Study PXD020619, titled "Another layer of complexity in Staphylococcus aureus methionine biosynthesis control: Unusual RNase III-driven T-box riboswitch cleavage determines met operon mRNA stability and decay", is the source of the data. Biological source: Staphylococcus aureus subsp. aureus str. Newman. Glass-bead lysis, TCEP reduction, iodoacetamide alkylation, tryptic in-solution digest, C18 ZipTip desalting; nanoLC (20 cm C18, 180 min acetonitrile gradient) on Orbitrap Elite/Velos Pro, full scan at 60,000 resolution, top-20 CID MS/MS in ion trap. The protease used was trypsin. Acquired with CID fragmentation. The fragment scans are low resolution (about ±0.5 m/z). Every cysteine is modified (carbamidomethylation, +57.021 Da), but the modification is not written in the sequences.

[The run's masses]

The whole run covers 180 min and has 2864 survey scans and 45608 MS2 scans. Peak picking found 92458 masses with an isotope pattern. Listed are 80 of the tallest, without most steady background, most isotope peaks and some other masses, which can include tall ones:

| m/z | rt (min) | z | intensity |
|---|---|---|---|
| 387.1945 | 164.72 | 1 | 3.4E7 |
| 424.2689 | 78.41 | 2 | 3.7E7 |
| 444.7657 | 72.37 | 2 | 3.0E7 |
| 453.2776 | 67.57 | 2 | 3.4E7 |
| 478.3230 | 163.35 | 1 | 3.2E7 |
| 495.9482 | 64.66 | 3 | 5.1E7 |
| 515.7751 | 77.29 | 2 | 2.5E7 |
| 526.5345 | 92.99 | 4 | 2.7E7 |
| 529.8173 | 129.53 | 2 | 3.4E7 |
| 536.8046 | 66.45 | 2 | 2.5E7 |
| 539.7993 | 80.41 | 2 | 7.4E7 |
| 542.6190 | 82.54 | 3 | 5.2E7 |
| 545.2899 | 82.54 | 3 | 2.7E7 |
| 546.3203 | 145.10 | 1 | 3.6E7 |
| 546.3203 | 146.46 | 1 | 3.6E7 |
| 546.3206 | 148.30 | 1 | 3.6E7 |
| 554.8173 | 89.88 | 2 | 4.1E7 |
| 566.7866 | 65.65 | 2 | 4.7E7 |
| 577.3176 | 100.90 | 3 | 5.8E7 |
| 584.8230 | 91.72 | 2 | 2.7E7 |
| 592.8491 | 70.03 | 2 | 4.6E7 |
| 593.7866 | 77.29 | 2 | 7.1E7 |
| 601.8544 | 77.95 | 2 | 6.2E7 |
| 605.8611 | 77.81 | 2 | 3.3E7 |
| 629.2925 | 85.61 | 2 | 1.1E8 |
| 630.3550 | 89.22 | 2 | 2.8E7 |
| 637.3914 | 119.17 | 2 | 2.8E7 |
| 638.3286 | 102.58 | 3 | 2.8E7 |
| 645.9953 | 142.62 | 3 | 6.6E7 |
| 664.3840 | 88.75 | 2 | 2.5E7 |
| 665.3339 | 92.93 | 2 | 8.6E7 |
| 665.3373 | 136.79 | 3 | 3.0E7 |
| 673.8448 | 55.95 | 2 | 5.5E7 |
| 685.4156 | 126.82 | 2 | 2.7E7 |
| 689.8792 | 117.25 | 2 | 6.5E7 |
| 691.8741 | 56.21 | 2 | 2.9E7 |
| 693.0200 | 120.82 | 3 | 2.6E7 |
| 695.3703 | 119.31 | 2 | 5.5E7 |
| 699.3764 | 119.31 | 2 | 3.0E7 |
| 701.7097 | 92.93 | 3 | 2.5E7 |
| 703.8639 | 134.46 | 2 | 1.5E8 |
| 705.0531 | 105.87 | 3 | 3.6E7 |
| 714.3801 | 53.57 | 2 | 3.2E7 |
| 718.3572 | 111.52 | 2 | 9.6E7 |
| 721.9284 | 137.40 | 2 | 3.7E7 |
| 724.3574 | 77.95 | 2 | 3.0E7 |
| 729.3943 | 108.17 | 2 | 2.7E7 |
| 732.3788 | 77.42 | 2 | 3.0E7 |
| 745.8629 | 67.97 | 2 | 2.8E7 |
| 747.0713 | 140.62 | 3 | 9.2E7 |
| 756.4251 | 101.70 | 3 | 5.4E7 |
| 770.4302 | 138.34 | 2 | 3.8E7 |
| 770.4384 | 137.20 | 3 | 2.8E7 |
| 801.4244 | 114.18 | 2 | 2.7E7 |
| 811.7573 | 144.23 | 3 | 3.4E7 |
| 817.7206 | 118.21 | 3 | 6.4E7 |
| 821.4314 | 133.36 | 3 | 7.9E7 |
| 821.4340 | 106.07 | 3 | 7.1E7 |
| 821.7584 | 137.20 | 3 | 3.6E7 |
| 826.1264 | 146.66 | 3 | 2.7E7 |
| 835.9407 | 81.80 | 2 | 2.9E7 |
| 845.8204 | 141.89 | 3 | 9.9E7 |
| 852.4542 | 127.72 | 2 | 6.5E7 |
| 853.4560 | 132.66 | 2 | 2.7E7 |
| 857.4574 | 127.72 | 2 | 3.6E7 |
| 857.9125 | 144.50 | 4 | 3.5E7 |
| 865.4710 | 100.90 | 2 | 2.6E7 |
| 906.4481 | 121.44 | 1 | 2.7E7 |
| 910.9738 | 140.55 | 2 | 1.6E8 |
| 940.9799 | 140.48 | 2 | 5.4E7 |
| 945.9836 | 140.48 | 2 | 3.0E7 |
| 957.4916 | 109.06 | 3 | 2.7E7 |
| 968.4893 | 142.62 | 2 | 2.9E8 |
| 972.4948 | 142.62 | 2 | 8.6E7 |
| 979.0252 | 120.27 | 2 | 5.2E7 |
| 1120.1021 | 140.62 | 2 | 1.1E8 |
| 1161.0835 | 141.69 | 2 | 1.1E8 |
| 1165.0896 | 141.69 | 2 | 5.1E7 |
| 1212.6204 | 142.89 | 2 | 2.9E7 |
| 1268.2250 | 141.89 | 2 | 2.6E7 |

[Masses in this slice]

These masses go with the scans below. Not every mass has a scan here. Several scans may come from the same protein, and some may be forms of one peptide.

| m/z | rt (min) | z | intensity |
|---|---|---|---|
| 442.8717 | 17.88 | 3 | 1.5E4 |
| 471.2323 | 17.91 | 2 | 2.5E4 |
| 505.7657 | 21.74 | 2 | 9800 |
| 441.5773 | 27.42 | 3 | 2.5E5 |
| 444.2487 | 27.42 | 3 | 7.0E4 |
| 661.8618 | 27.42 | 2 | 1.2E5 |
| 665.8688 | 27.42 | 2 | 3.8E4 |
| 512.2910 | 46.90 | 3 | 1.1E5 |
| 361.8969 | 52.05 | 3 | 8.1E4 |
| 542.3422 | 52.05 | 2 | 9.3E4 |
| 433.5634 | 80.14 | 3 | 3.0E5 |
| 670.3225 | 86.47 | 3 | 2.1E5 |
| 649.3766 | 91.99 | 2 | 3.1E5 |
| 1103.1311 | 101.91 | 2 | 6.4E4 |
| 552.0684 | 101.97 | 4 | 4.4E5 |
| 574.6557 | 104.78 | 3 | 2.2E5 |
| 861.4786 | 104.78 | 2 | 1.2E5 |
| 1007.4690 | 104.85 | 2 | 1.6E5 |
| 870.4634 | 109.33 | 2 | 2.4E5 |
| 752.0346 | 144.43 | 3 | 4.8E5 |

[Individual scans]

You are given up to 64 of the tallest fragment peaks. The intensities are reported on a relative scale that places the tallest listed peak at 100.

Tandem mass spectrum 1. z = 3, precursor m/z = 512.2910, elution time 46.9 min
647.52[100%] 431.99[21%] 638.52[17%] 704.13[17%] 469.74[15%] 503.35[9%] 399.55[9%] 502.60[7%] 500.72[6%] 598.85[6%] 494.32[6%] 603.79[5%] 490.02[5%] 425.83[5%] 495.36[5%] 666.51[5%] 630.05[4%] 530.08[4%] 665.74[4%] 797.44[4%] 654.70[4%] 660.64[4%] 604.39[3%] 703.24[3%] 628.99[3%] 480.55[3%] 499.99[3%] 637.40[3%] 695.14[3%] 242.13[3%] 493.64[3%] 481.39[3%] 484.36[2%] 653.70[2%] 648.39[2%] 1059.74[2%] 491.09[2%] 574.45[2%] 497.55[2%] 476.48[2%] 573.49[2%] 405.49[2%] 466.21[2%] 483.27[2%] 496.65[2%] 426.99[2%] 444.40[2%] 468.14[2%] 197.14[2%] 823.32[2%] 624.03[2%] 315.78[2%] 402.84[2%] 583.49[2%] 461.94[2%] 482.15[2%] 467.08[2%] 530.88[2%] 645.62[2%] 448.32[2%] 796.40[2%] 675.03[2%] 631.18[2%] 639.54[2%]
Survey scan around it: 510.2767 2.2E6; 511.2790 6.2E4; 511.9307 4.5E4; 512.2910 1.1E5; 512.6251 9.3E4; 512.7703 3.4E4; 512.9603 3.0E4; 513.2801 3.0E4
Leading candidate: GALPHGVASDKIIEK - 98%
Protein: Proline dipeptidase (NWMN_1434, A0A0H3KCW8)
Peak labels: 242.13 [b3], 399.55 [y11^3], 431.99 [y12^3], 469.74 [y13^3], 598.85 [y11^2], 638.52 [y12-H2O^2], 647.52 [y12^2], 703.24 [b8], 704.13 [y13^2]

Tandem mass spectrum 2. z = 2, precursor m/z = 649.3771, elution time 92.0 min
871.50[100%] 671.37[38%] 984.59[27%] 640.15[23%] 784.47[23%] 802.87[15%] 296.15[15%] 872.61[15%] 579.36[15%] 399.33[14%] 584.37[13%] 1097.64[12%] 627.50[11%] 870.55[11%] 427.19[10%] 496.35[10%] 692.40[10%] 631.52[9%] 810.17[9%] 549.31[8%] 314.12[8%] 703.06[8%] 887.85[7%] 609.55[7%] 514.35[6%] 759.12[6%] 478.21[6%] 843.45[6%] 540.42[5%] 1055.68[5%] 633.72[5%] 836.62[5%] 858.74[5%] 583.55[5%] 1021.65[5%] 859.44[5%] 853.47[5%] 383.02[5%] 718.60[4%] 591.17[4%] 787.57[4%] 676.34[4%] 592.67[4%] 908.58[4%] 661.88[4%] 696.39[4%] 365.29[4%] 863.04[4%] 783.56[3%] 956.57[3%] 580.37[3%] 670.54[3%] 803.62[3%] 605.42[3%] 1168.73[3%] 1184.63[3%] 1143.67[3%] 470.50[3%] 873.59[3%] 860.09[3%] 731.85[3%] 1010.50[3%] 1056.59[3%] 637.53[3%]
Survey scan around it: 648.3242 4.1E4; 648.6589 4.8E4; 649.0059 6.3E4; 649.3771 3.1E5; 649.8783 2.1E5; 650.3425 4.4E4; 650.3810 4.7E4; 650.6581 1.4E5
Leading candidate: ISLISISNTVDK(+8) - 99%
Protein: Proline dipeptidase (NWMN_1434, A0A0H3KCW8)
Peak labels: 296.15 [b3-H2O], 314.12 [b3], 399.33 [a4], 427.19 [b4 or y8-H2O^2], 496.35 [b5-H2O], 514.35 [b5], 549.31 [y10^2], 584.37 [y5], 627.50 [b6], 671.37 [y6], 696.39 [b7-H2O], 784.47 [y7], 853.47 [y8-H2O], 871.50 [y8], 872.61 [y8 iso1], 984.59 [y9], 1097.64 [y10], 1143.67 [b11], 1184.63 [y11]

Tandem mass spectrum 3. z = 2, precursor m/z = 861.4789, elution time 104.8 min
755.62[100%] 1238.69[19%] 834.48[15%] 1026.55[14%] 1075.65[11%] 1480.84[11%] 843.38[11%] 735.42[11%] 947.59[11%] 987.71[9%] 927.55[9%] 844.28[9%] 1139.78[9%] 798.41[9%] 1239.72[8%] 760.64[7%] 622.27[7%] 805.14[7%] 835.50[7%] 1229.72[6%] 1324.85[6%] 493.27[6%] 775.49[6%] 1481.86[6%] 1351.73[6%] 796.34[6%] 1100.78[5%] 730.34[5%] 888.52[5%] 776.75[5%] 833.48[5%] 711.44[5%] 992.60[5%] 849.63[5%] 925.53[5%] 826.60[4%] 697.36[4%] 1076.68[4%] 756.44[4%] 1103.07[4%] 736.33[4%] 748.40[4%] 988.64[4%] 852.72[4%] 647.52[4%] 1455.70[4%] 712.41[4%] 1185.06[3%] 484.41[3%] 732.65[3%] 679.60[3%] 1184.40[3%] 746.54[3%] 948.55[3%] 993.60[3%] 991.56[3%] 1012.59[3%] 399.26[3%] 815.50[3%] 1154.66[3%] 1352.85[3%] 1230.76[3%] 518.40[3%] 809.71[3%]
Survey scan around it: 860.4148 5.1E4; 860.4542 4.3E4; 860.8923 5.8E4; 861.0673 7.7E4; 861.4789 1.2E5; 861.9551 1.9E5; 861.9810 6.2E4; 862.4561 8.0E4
Leading candidate: LKEIYQIVLESQMK - 99%
Protein: Proline dipeptidase (NWMN_1434, A0A0H3KCW8)
Peak labels: 484.41 [b4], 493.27 [y4], 622.27 [y5], 647.52 [b5], 735.42 [y6], 736.33 [y6 iso1], 775.49 [b6], 805.14 [y13^2], 834.48 [y7], 835.50 [y7 iso1], 888.52 [b7], 947.59 [y8], 948.55 [y8 iso1], 987.71 [b8], 988.64 [b8 iso1], 1075.65 [y9], 1076.68 [y9 iso1], 1100.78 [b9], 1229.72 [b10], 1230.76 [b10 iso1], 1238.69 [y10], 1239.72 [y10 iso1], 1351.73 [y11], 1352.85 [y11 iso1], 1480.84 [y12], 1481.86 [y12 iso1]

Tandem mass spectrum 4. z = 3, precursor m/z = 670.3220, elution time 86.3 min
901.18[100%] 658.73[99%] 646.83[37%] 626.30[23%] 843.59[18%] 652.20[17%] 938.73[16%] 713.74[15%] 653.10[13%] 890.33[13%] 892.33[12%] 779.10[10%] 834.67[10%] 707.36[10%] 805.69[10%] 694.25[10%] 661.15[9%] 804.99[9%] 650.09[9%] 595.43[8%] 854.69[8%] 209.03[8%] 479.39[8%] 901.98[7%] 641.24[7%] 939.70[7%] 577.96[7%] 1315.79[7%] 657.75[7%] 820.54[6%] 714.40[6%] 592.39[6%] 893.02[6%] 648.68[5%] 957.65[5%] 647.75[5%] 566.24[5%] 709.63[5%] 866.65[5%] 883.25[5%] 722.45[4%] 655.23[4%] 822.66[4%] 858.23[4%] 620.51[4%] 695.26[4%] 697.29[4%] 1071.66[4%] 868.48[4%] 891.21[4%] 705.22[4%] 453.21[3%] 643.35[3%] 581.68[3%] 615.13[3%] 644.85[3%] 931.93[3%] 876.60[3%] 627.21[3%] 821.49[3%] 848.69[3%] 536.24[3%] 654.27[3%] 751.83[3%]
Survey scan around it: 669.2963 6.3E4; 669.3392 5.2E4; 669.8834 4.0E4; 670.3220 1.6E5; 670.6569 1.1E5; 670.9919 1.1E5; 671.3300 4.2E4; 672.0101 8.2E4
Leading candidate: AHDEIQPFNHLDLNSMK - 99%
Protein: Phage protein (NWMN_0264, A0A0H3KDR8)
Peak labels: 209.03 [b2], 453.21 [b4], 536.24 [y9^2], 566.24 [b5], 592.39 [y5], 595.43 [b10^2], 646.83 [y16^3], 652.20 [b11^2], 658.73 [y11^2], 694.25 [b6], 695.26 [b6 iso1], 707.36 [y6], 709.63 [b12^2], 713.74 [y12-H2O^2 or y12-NH3^2], 722.45 [y12^2], 779.10 [y13^2], 820.54 [y7], 821.49 [y7 iso1], 834.67 [y14-H2O^2], 843.59 [y14^2], 866.65 [b15^2], 892.33 [y15-H2O^2 or y15-NH3^2], 901.18 [y15^2], 931.93 [b16^2], 957.65 [y8], 1071.66 [y9], 1315.79 [y11]

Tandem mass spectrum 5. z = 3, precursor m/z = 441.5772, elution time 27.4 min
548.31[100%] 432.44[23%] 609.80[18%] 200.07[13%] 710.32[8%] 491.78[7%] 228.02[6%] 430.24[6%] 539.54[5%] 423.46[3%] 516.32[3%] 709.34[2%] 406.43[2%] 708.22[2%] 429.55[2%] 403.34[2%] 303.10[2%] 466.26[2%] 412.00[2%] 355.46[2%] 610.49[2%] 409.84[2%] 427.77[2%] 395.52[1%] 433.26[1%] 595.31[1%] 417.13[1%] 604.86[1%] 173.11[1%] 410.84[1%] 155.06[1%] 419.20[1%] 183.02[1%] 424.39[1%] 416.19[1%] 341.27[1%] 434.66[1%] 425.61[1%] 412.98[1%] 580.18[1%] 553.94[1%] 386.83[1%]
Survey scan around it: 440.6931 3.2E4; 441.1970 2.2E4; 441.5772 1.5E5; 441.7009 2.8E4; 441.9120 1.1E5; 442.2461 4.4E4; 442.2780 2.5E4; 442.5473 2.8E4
Leading candidate: NIINHSQAGAVAK - 90%
Protein: Phage protein (NWMN_0264, A0A0H3KDR8)
Peak labels: 200.07 [a2 or y2-H2O], 228.02 [b2], 491.78 [y10^2], 516.32 [y6], 539.54 [y11-H2O^2], 548.31 [y11^2]

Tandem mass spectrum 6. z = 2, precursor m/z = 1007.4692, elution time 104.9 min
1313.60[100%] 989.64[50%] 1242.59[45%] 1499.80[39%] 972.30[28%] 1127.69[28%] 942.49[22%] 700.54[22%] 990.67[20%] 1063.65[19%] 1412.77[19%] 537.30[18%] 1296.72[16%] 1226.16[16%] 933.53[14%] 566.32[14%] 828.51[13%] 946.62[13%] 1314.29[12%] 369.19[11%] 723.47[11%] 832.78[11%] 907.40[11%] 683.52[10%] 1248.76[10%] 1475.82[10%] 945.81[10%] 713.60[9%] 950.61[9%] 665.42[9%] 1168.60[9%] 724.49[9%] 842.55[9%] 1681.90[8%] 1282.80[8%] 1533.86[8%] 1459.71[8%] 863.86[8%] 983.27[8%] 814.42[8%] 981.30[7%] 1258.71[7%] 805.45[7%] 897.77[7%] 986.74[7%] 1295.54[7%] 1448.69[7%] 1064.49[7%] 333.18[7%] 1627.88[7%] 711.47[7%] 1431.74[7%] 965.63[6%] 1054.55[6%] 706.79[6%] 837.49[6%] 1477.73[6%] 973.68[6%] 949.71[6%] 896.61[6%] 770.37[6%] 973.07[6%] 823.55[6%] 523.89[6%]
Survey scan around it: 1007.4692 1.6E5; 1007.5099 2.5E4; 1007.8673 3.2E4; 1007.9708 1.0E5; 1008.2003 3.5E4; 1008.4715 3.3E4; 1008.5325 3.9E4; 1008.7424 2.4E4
Leading candidate: EASVQSVADNANQYGFWK - 99%
Protein: Uncharacterized protein (NWMN_0039, A0A0H3K673)
Peak labels: 333.18 [y2], 369.19 [b4-H2O], 537.30 [y4], 683.52 [b7-H2O or y5-NH3], 700.54 [y5], 805.45 [y14-H2O^2], 814.42 [y14^2], 828.51 [y6], 907.40 [y16^2], 942.49 [y7], 1054.55 [b11-H2O], 1127.69 [y9], 1168.60 [b12-H2O], 1242.59 [y10], 1296.72 [b13-H2O or y11-NH3], 1313.60 [y11], 1412.77 [y12], 1459.71 [b14-H2O], 1477.73 [b14], 1499.80 [y13], 1627.88 [y14], 1681.90 [b16]

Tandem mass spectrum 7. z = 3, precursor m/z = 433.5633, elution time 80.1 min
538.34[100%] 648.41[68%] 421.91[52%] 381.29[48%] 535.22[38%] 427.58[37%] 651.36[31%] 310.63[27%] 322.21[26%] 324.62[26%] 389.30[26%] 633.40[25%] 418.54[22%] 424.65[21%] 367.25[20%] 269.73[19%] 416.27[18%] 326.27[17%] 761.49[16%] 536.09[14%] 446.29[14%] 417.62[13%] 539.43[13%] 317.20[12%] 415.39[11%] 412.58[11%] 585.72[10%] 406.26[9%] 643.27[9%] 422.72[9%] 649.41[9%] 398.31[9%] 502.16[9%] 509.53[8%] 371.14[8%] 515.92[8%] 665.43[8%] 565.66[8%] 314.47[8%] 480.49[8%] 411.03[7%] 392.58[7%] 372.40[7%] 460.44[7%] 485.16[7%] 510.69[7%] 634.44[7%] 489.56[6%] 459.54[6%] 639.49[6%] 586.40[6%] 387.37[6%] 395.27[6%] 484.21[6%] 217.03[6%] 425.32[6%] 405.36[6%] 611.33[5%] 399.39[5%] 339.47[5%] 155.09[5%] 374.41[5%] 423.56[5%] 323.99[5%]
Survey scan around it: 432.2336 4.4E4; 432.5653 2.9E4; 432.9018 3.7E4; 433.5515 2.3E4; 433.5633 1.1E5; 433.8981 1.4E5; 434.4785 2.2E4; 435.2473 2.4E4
Leading candidate: DKQYLITDFR - 95%
Protein: Proline dipeptidase (NWMN_1434, A0A0H3KCW8)
Peak labels: 269.73 [y4^2], 322.21 [y2], 324.62 [b5^2], 326.27 [y5^2], 381.29 [b6^2], 427.58 [prec-H2O^3], 535.22 [b4], 536.09 [b4 iso1], 538.34 [y4], 539.43 [y4 iso1], 633.40 [y5-H2O], 634.44 [y5-H2O iso1], 648.41 [b5], 649.41 [b5 iso1], 651.36 [y5], 761.49 [b6]

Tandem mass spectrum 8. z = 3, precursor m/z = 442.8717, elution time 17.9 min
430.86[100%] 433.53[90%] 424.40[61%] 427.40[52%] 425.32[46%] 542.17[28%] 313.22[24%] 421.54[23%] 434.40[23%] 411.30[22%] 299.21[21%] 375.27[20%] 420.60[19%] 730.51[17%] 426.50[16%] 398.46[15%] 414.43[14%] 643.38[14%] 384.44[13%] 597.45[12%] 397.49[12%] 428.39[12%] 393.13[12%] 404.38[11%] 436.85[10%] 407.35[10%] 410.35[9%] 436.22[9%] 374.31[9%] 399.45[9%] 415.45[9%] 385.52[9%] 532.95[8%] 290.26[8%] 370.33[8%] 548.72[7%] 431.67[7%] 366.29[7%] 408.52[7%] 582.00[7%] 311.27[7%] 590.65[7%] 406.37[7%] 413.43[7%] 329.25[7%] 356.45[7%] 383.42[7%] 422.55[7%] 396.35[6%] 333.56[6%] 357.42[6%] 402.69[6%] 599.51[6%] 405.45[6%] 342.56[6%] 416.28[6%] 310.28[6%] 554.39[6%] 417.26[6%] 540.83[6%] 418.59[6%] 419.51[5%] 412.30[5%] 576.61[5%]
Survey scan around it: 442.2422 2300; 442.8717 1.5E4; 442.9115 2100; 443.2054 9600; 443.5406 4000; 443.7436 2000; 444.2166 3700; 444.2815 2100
Leading candidate: HKDTDSTMYTK - 98%
Protein: Phage protein (NWMN_0264, A0A0H3KDR8)
Peak labels: 299.21 [b5^2], 397.49 [y10^3], 411.30 [y3], 412.30 [y3 iso1], 542.17 [y4], 597.45 [b5], 643.38 [y5], 730.51 [y6]

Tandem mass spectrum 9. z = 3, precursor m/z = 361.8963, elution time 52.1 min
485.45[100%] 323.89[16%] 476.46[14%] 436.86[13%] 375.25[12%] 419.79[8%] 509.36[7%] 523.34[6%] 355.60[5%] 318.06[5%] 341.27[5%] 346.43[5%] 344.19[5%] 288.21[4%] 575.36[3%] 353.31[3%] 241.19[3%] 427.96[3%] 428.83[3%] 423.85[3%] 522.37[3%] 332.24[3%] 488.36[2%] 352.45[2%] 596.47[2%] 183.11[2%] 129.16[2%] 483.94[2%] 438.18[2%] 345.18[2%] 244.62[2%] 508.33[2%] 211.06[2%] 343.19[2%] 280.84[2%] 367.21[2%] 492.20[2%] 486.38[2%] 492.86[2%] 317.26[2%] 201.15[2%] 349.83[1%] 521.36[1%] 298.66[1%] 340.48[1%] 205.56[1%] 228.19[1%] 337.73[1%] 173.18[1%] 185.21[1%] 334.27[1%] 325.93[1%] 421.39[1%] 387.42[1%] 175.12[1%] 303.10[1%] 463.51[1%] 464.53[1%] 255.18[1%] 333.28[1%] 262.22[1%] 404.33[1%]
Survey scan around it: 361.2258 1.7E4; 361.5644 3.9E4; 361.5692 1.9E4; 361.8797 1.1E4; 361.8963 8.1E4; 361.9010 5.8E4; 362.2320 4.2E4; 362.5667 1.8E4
Leading candidate: VKPIASIIDK - 99%
Protein: GTP diphosphokinase (NWMN_0876, A0A0H3KBW0)
Peak labels: 129.16 [y1-H2O], 288.21 [y5^2], 323.89 [y6^2], 375.25 [y3], 488.36 [y4], 509.36 [b5], 575.36 [y5], 596.47 [b6]

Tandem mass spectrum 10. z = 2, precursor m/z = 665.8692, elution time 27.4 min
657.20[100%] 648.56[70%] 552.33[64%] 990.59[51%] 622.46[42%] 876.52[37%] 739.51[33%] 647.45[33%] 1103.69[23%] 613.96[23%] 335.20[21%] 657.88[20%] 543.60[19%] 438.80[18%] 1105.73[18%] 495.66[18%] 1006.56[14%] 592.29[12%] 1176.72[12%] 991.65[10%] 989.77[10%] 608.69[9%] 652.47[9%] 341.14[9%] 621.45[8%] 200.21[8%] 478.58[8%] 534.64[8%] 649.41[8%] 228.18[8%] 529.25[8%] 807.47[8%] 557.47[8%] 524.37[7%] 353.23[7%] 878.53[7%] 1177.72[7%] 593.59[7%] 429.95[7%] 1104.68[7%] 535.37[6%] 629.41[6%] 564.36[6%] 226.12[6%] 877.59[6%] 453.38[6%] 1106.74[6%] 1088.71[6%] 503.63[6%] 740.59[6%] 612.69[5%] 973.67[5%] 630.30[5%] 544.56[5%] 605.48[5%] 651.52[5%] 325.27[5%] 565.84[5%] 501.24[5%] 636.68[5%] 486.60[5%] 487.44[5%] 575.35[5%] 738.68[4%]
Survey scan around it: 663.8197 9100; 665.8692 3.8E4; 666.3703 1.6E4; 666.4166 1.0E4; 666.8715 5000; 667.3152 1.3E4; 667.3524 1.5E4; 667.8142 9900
Compared with scan 5, the neutral mass is about 8.01 Da heavier. The peaks in common include that scan's b2. Moved by the same mass, divided by the ion's charge: scan 5's y6 to 524.37, y11^2 to 552.33.
Leading candidate: NIINHSQAGAVAK(+8) - 99%
Protein: Phage protein (NWMN_0264, A0A0H3KDR8)
Peak labels: 200.21 [a2], 226.12 [y2], 228.18 [b2], 325.27 [y3], 341.14 [b3], 438.80 [y9^2], 453.38 [y5], 524.37 [y6], 543.60 [y11-H2O^2], 552.33 [y11^2], 564.36 [a5], 575.35 [b5-NH3], 592.29 [b5], 651.52 [a6], 652.47 [y7], 657.20 [prec-H2O^2], 739.51 [y8], 740.59 [y8 iso1], 807.47 [b7], 876.52 [y9], 877.59 [y9 iso1], 878.53 [b8], 990.59 [y10], 991.65 [y10 iso1], 1006.56 [b10], 1088.71 [b11-NH3], 1103.69 [y11], 1104.68 [y11 iso1], 1105.73 [b11], 1106.74 [b11 iso1], 1176.72 [b12], 1177.72 [b12 iso1]

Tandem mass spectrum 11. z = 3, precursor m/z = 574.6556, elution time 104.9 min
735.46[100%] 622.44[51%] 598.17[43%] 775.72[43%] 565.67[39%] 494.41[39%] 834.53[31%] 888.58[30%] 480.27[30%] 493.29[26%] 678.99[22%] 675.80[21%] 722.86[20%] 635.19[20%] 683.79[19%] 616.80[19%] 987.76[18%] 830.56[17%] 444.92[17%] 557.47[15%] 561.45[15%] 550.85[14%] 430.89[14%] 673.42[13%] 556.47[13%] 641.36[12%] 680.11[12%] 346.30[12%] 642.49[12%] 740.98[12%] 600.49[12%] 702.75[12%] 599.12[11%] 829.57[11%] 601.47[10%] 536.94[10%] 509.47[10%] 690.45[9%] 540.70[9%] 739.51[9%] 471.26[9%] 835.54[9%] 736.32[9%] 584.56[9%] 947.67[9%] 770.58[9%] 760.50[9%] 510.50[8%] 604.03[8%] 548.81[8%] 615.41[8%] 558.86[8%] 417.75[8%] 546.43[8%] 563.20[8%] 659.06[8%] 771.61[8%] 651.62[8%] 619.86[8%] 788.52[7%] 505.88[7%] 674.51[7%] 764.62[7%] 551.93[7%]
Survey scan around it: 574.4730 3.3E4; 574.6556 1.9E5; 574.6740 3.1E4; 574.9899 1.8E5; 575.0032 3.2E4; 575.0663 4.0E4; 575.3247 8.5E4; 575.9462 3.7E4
Same neutral mass as scan 3, in a different charge state and at about the same time. Recurring here: that scan's b7, b8, y4, y5, y6, y7 and y8.
Leading candidate: LKEIYQIVLESQMK - 99%
Protein: Proline dipeptidase (NWMN_1434, A0A0H3KCW8)
Peak labels: 417.75 [y7^2], 444.92 [b7^2], 493.29 [y4], 494.41 [b8^2], 550.85 [b9^2], 615.41 [b10^2], 619.86 [y10^2], 622.44 [y5], 659.06 [b11^2], 735.46 [y6], 736.32 [y6 iso1], 740.98 [y12^2], 788.52 [b13^2], 834.53 [y7], 835.54 [y7 iso1], 888.58 [b7], 947.67 [y8], 987.76 [b8]

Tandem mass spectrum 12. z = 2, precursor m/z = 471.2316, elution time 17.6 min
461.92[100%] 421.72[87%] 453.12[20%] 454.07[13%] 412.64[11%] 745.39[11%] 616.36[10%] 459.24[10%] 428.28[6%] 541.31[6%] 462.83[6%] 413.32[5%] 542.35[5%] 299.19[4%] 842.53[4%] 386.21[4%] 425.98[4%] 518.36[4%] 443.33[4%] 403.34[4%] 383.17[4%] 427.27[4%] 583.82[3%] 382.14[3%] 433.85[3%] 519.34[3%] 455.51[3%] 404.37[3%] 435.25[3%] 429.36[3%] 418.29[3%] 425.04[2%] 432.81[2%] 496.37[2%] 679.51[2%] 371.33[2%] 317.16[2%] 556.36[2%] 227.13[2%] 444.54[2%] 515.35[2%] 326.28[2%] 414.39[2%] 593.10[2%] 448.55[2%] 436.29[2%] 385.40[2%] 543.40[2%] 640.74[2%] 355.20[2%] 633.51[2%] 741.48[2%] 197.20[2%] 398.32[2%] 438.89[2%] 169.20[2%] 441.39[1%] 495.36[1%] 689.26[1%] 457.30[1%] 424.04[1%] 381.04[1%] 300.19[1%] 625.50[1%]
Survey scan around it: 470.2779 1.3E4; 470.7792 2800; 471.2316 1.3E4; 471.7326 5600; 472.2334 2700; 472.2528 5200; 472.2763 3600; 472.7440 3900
Leading candidate: VPETESGGR(+10) - 99%
Protein: Peptide chain release factor 1 (prfA, A6QIW2)
Peak labels: 299.19 [y3], 326.28 [b3], 386.21 [y4], 412.64 [y8-H2O^2], 421.72 [y8^2], 427.27 [b4], 461.92 [prec-H2O^2], 515.35 [y5], 556.36 [b5], 616.36 [y6], 745.39 [y7], 842.53 [y8]

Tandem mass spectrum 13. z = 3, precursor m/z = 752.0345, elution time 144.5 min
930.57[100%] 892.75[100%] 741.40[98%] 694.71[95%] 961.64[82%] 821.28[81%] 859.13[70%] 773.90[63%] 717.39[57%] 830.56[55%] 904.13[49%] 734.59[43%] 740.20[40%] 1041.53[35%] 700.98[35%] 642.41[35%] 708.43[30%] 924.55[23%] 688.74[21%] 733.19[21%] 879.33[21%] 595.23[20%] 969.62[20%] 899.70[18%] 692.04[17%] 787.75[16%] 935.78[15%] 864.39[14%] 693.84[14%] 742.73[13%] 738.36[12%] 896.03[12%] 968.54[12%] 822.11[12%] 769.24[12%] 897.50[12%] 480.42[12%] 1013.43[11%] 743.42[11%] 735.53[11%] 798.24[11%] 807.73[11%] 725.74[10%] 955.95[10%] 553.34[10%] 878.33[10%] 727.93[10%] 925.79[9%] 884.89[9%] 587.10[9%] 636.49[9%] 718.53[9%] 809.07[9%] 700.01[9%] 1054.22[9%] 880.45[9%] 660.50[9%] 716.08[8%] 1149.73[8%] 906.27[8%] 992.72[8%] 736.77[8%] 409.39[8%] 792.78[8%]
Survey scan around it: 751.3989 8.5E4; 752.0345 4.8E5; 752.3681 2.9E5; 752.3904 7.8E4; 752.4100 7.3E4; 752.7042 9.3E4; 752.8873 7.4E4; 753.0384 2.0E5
Leading candidate: GDCDFLLNTLK(+8)DIVDENEK(+8) - 99%
Protein: Phage protein (NWMN_0264, A0A0H3KDR8)
Peak labels: 553.34 [y9^2], 595.23 [b5], 642.41 [y5], 660.50 [y11^2], 692.04 [b12-H2O^2], 700.98 [b12^2], 708.43 [b6], 717.39 [y12^2], 741.40 [y6], 773.90 [y13^2], 821.28 [b7], 822.11 [b7 iso1], 830.56 [y14^2], 864.39 [b15^2], 904.13 [y15^2], 961.64 [y16^2], 969.62 [y8], 1041.53 [y17^2], 1149.73 [b10]

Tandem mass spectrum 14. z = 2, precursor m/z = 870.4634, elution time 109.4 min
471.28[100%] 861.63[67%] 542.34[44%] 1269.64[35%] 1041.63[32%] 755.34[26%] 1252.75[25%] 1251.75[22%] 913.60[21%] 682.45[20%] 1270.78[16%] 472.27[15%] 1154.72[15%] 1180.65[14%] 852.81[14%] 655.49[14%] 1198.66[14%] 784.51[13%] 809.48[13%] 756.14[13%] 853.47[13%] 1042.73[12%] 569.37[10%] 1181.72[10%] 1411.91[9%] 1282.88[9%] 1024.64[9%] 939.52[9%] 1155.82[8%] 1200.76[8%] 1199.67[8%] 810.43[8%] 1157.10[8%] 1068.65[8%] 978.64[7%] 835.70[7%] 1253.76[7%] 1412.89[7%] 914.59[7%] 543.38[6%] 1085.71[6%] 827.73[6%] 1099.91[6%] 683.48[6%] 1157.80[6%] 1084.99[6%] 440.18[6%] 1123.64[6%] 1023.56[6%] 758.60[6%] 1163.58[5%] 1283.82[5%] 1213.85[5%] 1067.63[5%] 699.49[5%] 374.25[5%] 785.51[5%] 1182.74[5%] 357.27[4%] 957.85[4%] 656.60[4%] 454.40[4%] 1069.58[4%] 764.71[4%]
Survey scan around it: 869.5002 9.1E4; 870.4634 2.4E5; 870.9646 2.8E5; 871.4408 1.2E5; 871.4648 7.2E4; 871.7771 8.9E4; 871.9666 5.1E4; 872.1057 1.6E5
Leading candidate: QSIEQLQEELAPNLK - 99%
Protein: Uncharacterized protein (NWMN_0752, A0A0H3KF72)
Peak labels: 357.27 [y3-NH3], 374.25 [y3], 440.18 [b4-H2O], 454.40 [y4-NH3], 471.28 [y4], 472.27 [y4 iso1], 542.34 [y5], 543.38 [y5 iso1], 569.37 [b5-NH3], 655.49 [y6], 656.60 [y6 iso1], 682.45 [b6-NH3], 683.48 [b6-NH3 iso1], 699.49 [b6], 784.51 [y7], 785.51 [y7 iso1], 809.48 [b7-H2O], 861.63 [prec-H2O^2], 913.60 [y8], 914.59 [y8 iso1], 939.52 [b8-NH3], 1023.56 [y9-H2O], 1024.64 [y9-NH3], 1041.63 [y9], 1042.73 [y9 iso1], 1067.63 [b9-H2O], 1068.65 [b9-NH3], 1069.58 [b9-NH3 iso1], 1085.71 [b9], 1154.72 [y10], 1155.82 [y10 iso1], 1180.65 [b10-H2O], 1181.72 [b10-H2O iso1], 1198.66 [b10], 1199.67 [b10 iso1], 1251.75 [b11-H2O], 1252.75 [b11-NH3], 1253.76 [b11-NH3 iso1], 1269.64 [b11], 1270.78 [b11 iso1], 1282.88 [y11], 1283.82 [y11 iso1], 1411.91 [y12], 1412.89 [y12 iso1]

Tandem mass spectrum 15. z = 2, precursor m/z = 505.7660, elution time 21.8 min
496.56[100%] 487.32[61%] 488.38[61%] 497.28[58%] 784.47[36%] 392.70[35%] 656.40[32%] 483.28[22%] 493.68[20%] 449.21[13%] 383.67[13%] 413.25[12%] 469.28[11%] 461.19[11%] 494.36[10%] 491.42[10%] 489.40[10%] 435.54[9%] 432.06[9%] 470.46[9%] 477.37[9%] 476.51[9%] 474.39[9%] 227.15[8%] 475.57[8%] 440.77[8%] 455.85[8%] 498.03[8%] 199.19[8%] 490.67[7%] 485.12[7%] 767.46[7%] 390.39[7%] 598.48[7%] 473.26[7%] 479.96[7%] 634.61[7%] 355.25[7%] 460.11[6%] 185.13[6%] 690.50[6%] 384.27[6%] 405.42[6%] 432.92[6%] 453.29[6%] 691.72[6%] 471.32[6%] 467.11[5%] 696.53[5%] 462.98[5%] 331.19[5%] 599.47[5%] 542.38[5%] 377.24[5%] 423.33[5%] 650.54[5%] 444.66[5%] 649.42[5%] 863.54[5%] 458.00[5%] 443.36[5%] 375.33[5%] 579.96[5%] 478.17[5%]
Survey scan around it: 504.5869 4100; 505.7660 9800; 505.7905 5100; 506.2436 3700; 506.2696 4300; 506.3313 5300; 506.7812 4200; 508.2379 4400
Leading candidate: LLQNENNR(+10) - 99%
Protein: Uncharacterized protein (NWMN_0039, A0A0H3K673)
Peak labels: 185.13 [y1], 199.19 [a2], 227.15 [b2], 355.25 [b3], 392.70 [y6^2], 413.25 [y3], 449.21 [y7^2], 469.28 [b4], 496.56 [prec-H2O^2], 542.38 [y4], 598.48 [b5], 656.40 [y5], 784.47 [y6]

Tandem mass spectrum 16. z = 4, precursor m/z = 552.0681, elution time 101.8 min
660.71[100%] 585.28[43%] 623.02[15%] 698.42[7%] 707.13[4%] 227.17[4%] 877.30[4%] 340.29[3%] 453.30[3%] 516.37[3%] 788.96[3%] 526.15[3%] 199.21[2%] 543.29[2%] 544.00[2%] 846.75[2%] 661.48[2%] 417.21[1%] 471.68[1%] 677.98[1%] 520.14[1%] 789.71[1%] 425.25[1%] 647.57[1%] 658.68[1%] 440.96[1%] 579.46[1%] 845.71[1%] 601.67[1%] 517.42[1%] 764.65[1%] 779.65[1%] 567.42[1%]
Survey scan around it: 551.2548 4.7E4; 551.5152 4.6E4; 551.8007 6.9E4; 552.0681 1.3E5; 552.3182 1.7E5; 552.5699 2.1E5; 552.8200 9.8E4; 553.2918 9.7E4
Leading candidate: ILLIPKDPNDDKDVIVEIR - 99%
Protein: Peptide chain release factor 1 (prfA, A6QIW2)
Peak labels: 199.21 [a2], 227.17 [b2], 340.29 [b3], 453.30 [b4], 516.37 [y4], 517.42 [y4 iso1], 585.28 [y15^3], 623.02 [y16^3], 660.71 [y17^3], 707.13 [y12^2], 788.96 [b14^2], 877.30 [y15^2]

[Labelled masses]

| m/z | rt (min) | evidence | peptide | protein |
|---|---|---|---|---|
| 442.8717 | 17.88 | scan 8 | HKDTDSTMYTK | Phage protein (A0A0H3KDR8) |
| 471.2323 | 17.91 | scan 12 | VPETESGGR(+10) | prfA |
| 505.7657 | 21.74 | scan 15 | LLQNENNR(+10) | Uncharacterized protein (A0A0H3K673) |
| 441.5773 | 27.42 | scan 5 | NIINHSQAGAVAK | Phage protein (A0A0H3KDR8) |
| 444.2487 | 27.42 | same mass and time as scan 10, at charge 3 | NIINHSQAGAVAK(+8) | Phage protein (A0A0H3KDR8) |
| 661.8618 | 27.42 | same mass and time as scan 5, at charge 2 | NIINHSQAGAVAK | Phage protein (A0A0H3KDR8) |
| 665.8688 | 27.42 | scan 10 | NIINHSQAGAVAK(+8) | Phage protein (A0A0H3KDR8) |
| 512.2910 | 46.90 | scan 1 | GALPHGVASDKIIEK | Proline dipeptidase (A0A0H3KCW8) |
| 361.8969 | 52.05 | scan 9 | VKPIASIIDK | GTP diphosphokinase (A0A0H3KBW0) |
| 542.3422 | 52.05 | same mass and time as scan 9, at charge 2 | VKPIASIIDK | GTP diphosphokinase (A0A0H3KBW0) |
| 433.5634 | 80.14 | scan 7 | DKQYLITDFR | Proline dipeptidase (A0A0H3KCW8) |
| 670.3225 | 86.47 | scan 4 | AHDEIQPFNHLDLNSMK | Phage protein (A0A0H3KDR8) |
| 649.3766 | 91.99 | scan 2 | ISLISISNTVDK(+8) | Proline dipeptidase (A0A0H3KCW8) |
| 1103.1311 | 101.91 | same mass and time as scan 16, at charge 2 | ILLIPKDPNDDKDVIVEIR | prfA |
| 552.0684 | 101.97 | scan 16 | ILLIPKDPNDDKDVIVEIR | prfA |
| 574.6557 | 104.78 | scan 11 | LKEIYQIVLESQMK | Proline dipeptidase (A0A0H3KCW8) |
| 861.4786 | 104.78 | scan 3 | LKEIYQIVLESQMK | Proline dipeptidase (A0A0H3KCW8) |
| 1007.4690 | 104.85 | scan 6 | EASVQSVADNANQYGFWK | Uncharacterized protein (A0A0H3K673) |
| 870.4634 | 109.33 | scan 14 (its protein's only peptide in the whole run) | QSIEQLQEELAPNLK | Uncharacterized protein (A0A0H3KF72) (rests on one peptide) |
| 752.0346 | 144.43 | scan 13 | GDCDFLLNTLK(+8)DIVDENEK(+8) | Phage protein (A0A0H3KDR8) |

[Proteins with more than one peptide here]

- Scans 1, 2, 3, 7 and 11: 4 peptides of Proline dipeptidase (NWMN_1434, A0A0H3KCW8). These scans cover residues 45-54, 111-122, 190-204 and 236-249 of its 353 residues.
- Scans 4, 5, 8, 10 and 13: 4 peptides of Phage protein (NWMN_0264, A0A0H3KDR8). These scans cover residues 163-179, 229-239 and 266-297 of its 310 residues.
- Scans 6 and 15: 2 peptides of Uncharacterized protein (NWMN_0039, A0A0H3K673). These scans cover residues 457-464 and 825-842 of its 1050 residues.
- Scans 12 and 16: 2 peptides of Peptide chain release factor 1 (prfA, A6QIW2). These scans cover residues 97-115 and 186-194 of its 358 residues.